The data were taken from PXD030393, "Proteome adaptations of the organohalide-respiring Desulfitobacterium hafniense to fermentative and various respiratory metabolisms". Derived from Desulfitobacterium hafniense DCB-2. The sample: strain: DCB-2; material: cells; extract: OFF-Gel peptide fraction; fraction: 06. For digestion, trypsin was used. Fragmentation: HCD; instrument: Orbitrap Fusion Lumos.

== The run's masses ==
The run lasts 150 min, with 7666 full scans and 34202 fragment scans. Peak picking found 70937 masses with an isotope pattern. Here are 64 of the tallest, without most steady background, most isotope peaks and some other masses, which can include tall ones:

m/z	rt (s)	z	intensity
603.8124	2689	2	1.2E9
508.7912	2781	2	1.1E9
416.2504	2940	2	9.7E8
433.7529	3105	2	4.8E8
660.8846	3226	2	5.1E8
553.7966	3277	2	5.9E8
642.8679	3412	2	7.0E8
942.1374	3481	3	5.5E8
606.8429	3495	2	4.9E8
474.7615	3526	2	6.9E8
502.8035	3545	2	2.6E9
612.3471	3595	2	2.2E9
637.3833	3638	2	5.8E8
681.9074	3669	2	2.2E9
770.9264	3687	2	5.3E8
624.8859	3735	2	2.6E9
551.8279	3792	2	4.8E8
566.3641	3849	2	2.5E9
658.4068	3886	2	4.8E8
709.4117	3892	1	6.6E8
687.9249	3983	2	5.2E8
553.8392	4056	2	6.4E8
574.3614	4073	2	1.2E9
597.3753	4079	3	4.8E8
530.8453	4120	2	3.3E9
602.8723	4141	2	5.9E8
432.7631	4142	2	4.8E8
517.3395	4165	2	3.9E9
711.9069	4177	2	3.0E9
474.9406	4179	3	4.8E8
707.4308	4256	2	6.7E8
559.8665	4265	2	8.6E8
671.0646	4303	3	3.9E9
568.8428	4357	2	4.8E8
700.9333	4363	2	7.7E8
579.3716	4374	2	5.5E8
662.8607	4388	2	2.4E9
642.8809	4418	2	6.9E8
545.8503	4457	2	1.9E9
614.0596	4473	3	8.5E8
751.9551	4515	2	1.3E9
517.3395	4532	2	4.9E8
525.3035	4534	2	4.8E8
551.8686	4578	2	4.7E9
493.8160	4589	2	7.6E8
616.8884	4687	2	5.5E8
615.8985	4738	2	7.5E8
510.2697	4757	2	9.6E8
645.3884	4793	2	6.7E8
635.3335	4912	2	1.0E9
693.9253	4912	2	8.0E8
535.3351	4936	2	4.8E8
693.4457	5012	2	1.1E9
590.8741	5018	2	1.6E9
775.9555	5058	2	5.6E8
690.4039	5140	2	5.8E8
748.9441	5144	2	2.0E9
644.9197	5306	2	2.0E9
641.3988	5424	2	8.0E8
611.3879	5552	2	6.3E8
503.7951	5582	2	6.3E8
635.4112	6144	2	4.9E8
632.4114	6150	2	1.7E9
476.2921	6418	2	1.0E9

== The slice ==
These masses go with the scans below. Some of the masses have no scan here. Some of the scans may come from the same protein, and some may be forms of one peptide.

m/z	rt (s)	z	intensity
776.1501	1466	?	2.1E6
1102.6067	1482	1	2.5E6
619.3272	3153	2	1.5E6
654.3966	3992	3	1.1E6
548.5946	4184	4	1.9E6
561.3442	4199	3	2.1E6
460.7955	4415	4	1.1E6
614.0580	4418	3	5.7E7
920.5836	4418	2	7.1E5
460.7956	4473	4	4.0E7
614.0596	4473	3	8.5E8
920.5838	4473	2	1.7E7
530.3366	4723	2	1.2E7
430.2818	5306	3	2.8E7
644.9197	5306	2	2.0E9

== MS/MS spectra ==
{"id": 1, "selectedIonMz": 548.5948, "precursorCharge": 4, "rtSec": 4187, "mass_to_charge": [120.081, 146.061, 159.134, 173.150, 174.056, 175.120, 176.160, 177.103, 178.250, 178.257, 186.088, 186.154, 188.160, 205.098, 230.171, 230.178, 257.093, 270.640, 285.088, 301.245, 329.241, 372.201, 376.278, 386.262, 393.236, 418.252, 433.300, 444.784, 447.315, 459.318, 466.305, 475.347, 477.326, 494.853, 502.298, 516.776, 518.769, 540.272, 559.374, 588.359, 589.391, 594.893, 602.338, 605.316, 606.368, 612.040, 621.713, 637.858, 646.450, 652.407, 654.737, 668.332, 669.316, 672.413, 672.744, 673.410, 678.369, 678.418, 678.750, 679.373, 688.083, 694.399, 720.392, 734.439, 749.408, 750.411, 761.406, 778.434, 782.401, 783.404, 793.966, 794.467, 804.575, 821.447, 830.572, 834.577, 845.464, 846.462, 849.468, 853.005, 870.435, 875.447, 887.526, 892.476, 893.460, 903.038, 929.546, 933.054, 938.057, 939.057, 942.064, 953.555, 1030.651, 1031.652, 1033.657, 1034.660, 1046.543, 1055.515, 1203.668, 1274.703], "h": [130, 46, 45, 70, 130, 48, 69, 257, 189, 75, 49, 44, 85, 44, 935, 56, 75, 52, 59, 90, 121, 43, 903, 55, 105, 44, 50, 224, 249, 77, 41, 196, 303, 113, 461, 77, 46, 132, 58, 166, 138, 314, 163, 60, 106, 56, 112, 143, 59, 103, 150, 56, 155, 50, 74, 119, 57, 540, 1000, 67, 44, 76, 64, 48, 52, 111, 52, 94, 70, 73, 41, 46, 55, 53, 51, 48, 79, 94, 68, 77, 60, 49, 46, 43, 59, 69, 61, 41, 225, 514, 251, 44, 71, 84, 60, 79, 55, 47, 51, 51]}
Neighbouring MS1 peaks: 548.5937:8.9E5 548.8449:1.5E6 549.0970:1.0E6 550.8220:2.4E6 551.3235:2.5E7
Possible identities: {"(+229.16)-VSK(+229.16)DDAEAIK(+229.16)AK(+229.16)": 0.99}
From: Large ribosomal subunit protein bL12 (rplL, B8G1V3)
Labelled peaks: y(1) 376.278, y(2) 447.315, y(3) 804.575, y(5)(2+) 494.853, y(6)(2+) 559.374, y(7)(2+) 594.893, y(8)(2+) 652.407, y(11)(3+) 621.713, b(1) 329.241, b(4)(2+) 444.784, b(5)(2+) 502.298, b(7) 1203.668, b(7)(2+) 602.338, b(8) 1274.703, b(8)(2+) 637.858, b(9)(2+) 694.399, a(1) 301.245, cleaved tag 230.171

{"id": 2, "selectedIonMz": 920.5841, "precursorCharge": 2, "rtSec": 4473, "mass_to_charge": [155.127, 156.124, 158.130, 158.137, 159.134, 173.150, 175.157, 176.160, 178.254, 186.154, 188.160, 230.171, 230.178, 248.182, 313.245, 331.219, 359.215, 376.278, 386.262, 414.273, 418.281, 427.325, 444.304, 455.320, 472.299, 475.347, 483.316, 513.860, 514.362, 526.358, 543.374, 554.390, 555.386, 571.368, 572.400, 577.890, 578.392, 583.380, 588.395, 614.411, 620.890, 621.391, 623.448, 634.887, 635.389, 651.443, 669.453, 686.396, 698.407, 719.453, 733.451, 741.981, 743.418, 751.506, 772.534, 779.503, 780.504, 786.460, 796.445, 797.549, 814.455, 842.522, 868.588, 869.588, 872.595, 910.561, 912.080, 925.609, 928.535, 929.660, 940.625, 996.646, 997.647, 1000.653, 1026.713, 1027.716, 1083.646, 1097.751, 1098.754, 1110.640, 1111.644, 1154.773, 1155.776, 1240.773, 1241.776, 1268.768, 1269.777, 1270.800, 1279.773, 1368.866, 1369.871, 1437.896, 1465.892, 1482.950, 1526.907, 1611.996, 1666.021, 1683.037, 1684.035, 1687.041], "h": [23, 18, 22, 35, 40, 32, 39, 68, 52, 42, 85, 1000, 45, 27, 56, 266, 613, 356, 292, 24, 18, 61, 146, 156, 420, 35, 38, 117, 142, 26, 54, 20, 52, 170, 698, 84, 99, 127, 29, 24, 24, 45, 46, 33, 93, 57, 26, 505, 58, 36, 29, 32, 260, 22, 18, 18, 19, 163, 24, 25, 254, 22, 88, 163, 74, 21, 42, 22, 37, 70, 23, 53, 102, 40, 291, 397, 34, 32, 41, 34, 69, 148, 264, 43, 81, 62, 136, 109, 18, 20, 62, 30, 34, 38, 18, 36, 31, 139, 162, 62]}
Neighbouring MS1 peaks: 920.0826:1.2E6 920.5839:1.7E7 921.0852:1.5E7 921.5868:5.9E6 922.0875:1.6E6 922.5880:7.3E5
Possible identities: {"(+229.16)-ELVDGAPK(+229.16)PVK(+229.16)": 0.99}
From: Large ribosomal subunit protein bL12 (rplL, B8G1V3)
Labelled peaks: y(1) 376.278, y(2) 475.347, y(3) 572.400, y(4) 929.660, y(5) 1026.713, y(5)(2+) 513.860, y(6) 1097.751, y(7) 1154.773, y(7)(2+) 577.890, y(9) 1368.866, b(1) 359.215, b(2) 472.299, b(3) 571.368, b(4) 686.396, b(5) 743.418, b(6) 814.455, b(8) 1268.768, b(8)(2+) 634.887, y(3)-H2O 554.390, b(6)-H2O 796.445, a(1) 331.219, a(2) 444.304, a(3) 543.374, a(6) 786.460, a(8) 1240.773, int(PK(+229.16)-CO) 427.325, int(PK(+229.16)) 455.320, int(APK(+229.16)) 526.358, int(GAPK(+229.16)) 583.380, int(PK(+229.16)PV) 651.443, cleaved tag 230.171, y(5)(2+) M+1 514.362, y(7)(2+) M+1 578.392, y(6) M+1 1098.754

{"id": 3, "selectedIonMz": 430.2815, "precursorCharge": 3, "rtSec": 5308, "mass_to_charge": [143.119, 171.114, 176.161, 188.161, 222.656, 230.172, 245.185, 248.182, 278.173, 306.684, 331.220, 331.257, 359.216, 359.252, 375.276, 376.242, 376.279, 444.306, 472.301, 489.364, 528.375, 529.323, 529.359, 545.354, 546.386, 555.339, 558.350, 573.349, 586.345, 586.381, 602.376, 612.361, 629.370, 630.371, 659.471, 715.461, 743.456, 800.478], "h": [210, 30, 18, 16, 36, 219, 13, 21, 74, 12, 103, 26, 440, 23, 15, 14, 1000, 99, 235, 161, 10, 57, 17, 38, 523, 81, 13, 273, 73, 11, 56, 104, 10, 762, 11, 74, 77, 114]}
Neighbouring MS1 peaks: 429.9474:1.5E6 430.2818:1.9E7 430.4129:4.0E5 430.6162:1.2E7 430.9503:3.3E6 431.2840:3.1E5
Possible identities: {"(+229.16)-EITGLGLK(+229.16)": 0.99}
From: Large ribosomal subunit protein bL12 (rplL, B8G1V3)
Labelled peaks: y(1) 376.279, y(2) 489.364, y(2)(2+) 245.185, y(3) 546.386, y(4) 659.471, b(1) 359.216, b(2) 472.301, b(3) 573.349, b(4) 630.371, b(5) 743.456, b(6) 800.478, y(1)-NH3 359.252, y(3)-H2O 528.375, y(3)-NH3 529.359, b(3)-H2O 555.339, b(4)-H2O 612.361, a(1) 331.220, a(2) 444.306, a(3) 545.354, a(4) 602.376, a(5) 715.461, int(GL-CO) 143.119, int(GL) 171.114, cleaved tag 230.172

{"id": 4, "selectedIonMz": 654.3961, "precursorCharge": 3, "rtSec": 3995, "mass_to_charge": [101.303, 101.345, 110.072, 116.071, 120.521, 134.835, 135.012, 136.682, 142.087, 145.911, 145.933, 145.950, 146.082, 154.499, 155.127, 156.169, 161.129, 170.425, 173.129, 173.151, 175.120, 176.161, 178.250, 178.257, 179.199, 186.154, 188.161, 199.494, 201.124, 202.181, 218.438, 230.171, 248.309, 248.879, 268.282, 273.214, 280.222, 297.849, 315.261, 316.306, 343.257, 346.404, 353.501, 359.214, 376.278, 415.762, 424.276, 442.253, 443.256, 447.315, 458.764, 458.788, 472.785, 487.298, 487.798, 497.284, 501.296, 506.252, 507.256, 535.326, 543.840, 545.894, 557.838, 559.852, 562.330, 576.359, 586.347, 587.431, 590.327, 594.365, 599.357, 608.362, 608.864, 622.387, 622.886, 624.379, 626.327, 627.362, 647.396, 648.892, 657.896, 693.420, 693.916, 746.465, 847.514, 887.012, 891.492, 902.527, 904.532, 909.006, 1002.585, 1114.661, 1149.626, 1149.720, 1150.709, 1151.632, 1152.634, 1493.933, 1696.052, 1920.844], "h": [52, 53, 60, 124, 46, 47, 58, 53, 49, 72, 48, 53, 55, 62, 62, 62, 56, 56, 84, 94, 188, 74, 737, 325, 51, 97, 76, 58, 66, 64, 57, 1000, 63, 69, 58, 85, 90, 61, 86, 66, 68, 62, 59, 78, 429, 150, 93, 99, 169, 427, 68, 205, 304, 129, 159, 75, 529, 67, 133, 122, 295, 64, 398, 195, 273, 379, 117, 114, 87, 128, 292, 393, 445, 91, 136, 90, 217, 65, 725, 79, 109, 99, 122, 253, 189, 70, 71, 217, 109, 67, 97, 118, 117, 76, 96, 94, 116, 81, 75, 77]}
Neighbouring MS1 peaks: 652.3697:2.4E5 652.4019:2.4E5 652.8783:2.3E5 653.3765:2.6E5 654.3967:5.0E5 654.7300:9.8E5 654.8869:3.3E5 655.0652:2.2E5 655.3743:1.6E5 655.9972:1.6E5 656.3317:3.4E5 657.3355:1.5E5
Possible identities: {"(+229.16)-K(+229.16)ENNGLTVAEAK(+229.16)": 0.99}
From: Uncharacterized protein (Dhaf_1041, B8FZM7)
Labelled peaks: y(1) 376.278, y(2) 447.315, y(3) 576.359, y(4) 647.396, y(5) 746.465, y(6) 847.514, b(1) 587.431, b(3)(2+) 415.762, b(4)(2+) 472.785, b(5)(2+) 501.296, b(6) 1114.661, b(6)(2+) 557.838, b(7)(2+) 608.362, b(8)(2+) 657.896, b(9)(2+) 693.420, b(7)-H2O(2+) 599.357, b(8)-H2O(2+) 648.892, cleaved tag 230.171, b(7)(2+) M+1 608.864, b(9)(2+) M+1 693.916

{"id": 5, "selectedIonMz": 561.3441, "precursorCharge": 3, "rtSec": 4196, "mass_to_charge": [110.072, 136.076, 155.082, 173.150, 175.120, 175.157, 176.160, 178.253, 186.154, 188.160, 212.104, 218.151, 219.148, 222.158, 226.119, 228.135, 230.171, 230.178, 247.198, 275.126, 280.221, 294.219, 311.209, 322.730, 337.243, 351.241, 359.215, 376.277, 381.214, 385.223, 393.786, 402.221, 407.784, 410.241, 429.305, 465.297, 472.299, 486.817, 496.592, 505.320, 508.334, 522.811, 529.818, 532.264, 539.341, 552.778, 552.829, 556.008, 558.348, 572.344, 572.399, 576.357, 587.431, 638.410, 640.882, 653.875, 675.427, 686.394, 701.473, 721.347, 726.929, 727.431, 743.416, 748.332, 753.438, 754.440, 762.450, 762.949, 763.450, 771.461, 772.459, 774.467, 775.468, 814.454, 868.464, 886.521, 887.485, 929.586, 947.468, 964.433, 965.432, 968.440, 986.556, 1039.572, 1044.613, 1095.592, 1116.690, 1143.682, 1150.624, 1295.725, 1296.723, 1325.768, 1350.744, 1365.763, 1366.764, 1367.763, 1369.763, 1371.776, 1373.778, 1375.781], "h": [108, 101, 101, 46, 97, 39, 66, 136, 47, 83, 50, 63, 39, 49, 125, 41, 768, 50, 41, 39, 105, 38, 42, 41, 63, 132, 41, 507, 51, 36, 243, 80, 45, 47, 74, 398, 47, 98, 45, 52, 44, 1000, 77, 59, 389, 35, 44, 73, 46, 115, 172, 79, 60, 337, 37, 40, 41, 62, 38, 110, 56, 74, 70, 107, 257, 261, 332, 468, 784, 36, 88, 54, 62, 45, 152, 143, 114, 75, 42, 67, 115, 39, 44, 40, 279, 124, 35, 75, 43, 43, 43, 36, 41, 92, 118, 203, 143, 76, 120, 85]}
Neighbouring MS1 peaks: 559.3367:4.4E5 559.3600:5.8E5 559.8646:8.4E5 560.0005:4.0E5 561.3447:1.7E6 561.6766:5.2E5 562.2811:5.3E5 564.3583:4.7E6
Possible identities: {"(+229.16)-K(+229.16)GGIDDVYK(+229.16)": 0.99}
From: ABC transporter related (Dhaf_0275, B8G0S4)
Labelled peaks: y(1) 376.277, y(2) 539.341, y(3) 638.410, y(4) 753.438, y(5) 868.464, y(8) 1095.592, b(1) 587.431, b(1)(2+) 294.219, b(2)(2+) 322.730, b(3) 701.473, b(3)(2+) 351.241, b(4)(2+) 407.784, b(5) 929.586, b(5)(2+) 465.297, b(6) 1044.613, b(6)(2+) 522.811, b(7) 1143.682, b(7)(2+) 572.344, b(8)(2+) 653.875, int(GGI) 228.135, imm(Y) 136.076, cleaved tag 230.171

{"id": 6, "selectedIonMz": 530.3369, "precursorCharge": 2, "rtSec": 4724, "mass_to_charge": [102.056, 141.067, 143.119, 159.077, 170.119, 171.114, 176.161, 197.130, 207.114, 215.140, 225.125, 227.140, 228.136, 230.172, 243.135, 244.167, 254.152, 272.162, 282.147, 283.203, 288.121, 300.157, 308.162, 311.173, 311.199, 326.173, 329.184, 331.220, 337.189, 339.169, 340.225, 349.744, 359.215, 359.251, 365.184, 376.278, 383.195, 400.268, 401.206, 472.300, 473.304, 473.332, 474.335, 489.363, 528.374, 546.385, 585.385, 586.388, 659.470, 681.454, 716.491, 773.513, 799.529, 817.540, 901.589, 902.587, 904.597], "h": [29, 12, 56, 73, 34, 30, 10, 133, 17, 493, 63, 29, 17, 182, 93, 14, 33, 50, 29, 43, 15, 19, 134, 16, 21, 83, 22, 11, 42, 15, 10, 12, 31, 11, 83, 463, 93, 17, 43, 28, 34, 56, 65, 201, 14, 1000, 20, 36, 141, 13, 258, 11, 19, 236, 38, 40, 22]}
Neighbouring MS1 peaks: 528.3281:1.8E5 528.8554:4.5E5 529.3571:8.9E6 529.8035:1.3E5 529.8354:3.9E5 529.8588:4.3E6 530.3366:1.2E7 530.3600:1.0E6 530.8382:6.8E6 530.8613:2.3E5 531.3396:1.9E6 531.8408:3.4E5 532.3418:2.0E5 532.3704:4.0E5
Relative to scan 3, this peptide measures about 229.16 Da lighter. The peaks in common include that scan's y(1), y(2), y(3) and y(4). Moved by the same mass: that scan's b(2) to 243.135, b(4) to 401.206.
Possible identities: {"EITGLGLK(+229.16)": 0.99}
From: Large ribosomal subunit protein bL12 (rplL, B8G1V3)
Labelled peaks: y(1) 376.278, y(2) 489.363, y(3) 546.385, y(4) 659.470, y(5) 716.491, y(6) 817.540, b(2) 243.135, b(4) 401.206, y(1)-NH3 359.251, y(3)-H2O 528.374, y(6)-H2O 799.529, y(6)-H2O(2+) 400.268, b(2)-H2O 225.125, b(3)-H2O 326.173, b(4)-H2O 383.195, a(1) 102.056, a(2) 215.140, int(TG-H2O) 141.067, int(GL-CO) 143.119, int(TG) 159.077, int(GL) 171.114, int(GLG) 228.136, int(ITG-H2O) 254.152, int(ITG) 272.162, int(TGLG) 329.184, cleaved tag 230.172

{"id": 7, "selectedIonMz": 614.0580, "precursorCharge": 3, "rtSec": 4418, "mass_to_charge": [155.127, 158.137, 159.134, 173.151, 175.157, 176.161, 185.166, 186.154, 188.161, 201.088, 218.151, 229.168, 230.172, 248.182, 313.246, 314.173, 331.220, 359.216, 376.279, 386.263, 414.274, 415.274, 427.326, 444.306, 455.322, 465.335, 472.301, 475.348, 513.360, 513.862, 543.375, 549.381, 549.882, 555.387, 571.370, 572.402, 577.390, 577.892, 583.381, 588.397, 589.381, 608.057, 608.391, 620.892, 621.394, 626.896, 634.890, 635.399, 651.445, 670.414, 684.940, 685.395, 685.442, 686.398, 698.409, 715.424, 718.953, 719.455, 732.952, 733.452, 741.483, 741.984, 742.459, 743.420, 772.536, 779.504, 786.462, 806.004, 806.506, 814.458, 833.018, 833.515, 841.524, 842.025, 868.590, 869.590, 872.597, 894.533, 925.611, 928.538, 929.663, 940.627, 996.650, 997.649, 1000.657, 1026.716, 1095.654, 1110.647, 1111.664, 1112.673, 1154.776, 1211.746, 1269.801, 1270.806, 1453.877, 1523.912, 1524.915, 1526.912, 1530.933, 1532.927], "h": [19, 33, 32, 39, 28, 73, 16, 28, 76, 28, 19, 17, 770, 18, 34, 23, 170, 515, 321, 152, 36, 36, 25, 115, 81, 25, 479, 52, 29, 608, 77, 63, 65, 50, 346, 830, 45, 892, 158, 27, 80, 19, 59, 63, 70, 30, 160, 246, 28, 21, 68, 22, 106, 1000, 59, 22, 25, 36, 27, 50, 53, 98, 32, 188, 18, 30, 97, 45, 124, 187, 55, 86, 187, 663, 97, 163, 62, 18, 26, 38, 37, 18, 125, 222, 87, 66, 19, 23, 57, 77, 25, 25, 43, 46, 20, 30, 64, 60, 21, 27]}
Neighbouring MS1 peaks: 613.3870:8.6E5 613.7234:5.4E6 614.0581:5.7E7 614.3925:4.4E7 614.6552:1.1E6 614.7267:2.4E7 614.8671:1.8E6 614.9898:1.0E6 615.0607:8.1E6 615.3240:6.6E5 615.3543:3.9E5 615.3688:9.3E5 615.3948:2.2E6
Same neutral mass as scan 2, at another charge. Shared peaks include that scan's y(1), y(2), y(3), y(4), y(5), y(5)(2+), y(7) and y(7)(2+).
Possible identities: {"(+229.16)-ELVDGAPK(+229.16)PVK(+229.16)": 0.99}
From: Large ribosomal subunit protein bL12 (rplL, B8G1V3)
Labelled peaks: y(1) 376.279, y(2) 475.348, y(3) 572.402, y(4) 929.663, y(4)(2+) 465.335, y(5) 1026.716, y(5)(2+) 513.862, y(6)(2+) 549.381, y(7) 1154.776, y(7)(2+) 577.892, y(8) 1269.801, y(8)(2+) 635.399, y(9)(2+) 684.940, y(10)(2+) 741.483, b(1) 359.216, b(2) 472.301, b(3) 571.370, b(4) 686.398, b(5) 743.420, b(6) 814.458, b(8)(2+) 634.890, b(10)(2+) 732.952, y(8)-NH3(2+) 626.896, a(1) 331.220, a(2) 444.306, a(3) 543.375, a(5) 715.424, a(6) 786.462, p-H2O(3+) 608.057, int(PK(+229.16)-CO) 427.326, int(PK(+229.16)) 455.322, int(GAPK(+229.16)) 583.381, int(PK(+229.16)PV) 651.445, cleaved tag 230.172, y(6)(2+) M+1 549.882, y(9)(2+) M+1 685.442, y(8) M+1 1270.806

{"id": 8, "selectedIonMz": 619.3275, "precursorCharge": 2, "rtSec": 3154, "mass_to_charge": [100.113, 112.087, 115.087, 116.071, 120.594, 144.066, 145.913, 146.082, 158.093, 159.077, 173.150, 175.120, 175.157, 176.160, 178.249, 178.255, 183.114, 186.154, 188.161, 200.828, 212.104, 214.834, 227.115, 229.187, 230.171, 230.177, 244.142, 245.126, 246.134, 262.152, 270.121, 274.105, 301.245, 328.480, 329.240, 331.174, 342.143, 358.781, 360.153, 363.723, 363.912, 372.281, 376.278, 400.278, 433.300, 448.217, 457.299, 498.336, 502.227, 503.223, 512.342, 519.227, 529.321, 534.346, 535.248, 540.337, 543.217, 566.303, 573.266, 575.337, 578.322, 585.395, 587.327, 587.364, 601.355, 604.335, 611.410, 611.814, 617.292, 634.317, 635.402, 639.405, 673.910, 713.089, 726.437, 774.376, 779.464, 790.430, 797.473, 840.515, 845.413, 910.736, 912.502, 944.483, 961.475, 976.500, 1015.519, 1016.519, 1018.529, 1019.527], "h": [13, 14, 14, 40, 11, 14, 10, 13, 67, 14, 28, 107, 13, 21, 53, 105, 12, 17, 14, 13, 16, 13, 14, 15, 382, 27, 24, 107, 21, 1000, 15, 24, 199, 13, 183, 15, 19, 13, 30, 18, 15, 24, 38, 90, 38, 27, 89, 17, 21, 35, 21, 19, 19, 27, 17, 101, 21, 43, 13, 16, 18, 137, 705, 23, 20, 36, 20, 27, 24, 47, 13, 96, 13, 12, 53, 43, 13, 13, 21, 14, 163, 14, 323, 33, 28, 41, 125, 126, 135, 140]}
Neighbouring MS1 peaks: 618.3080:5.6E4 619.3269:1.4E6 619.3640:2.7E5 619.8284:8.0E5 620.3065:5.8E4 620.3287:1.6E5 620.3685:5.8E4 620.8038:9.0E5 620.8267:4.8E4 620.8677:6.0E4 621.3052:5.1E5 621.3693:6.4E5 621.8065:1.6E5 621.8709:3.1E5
Possible identities: {"(+229.16)-VAGM(+15.99)VSADSR": 0.99}
From: Uncharacterized protein (Dhaf_1041, B8FZM7)
Labelled peaks: y(1) 175.120, y(2) 262.152, y(4) 448.217, y(5) 535.248, y(6) 634.317, b(1) 329.240, b(2) 400.278, b(3) 457.299, b(4) 604.335, b(6) 790.430, b(8) 976.500, y(1)-NH3 158.093, y(2)-H2O 244.142, y(2)-NH3 245.126, y(3)-NH3 360.153, y(6)-NH3 617.292, y(8)-CH4SO 774.376, y(9)-CH4SO 845.413, b(4)-CH4SO 540.337, b(5)-CH4SO 639.405, b(6)-CH4SO 726.437, b(7)-CH4SO 797.473, b(8)-CH4SO 912.502, a(1) 301.245, a(2) 372.281, p-CH4SO(2+) 587.327, int(SAD) 274.105, imm(R-NH3) 112.087, cleaved tag 230.171

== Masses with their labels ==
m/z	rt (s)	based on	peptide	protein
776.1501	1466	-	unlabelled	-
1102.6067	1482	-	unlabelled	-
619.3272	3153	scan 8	(+229.16)-VAGM(+15.99)VSADSR	Uncharacterized protein (B8FZM7)
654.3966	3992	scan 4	(+229.16)-K(+229.16)ENNGLTVAEAK(+229.16)	Uncharacterized protein (B8FZM7)
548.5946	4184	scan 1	(+229.16)-VSK(+229.16)DDAEAIK(+229.16)AK(+229.16)	rplL
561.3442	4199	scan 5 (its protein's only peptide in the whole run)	(+229.16)-K(+229.16)GGIDDVYK(+229.16)	ABC transporter related (B8G0S4) (rests on one peptide)
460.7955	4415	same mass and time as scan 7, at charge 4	(+229.16)-ELVDGAPK(+229.16)PVK(+229.16)	rplL
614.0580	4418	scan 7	(+229.16)-ELVDGAPK(+229.16)PVK(+229.16)	rplL
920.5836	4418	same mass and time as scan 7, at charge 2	(+229.16)-ELVDGAPK(+229.16)PVK(+229.16)	rplL
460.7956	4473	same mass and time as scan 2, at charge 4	(+229.16)-ELVDGAPK(+229.16)PVK(+229.16)	rplL
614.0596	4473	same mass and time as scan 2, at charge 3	(+229.16)-ELVDGAPK(+229.16)PVK(+229.16)	rplL
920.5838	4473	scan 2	(+229.16)-ELVDGAPK(+229.16)PVK(+229.16)	rplL
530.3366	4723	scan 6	EITGLGLK(+229.16)	rplL
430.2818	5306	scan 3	(+229.16)-EITGLGLK(+229.16)	rplL
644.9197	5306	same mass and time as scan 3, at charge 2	(+229.16)-EITGLGLK(+229.16)	rplL

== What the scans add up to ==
- Scans 1, 2, 3, 6 and 7: 3 peptides of Large ribosomal subunit protein bL12 (rplL, B8G1V3). These scans cover residues 78-85, 89-99 and 102-113 of its 124 residues.
- Scans 4 and 8: 2 peptides of Uncharacterized protein (Dhaf_1041, B8FZM7). These scans cover residues 3-14 and 43-52 of its 70 residues.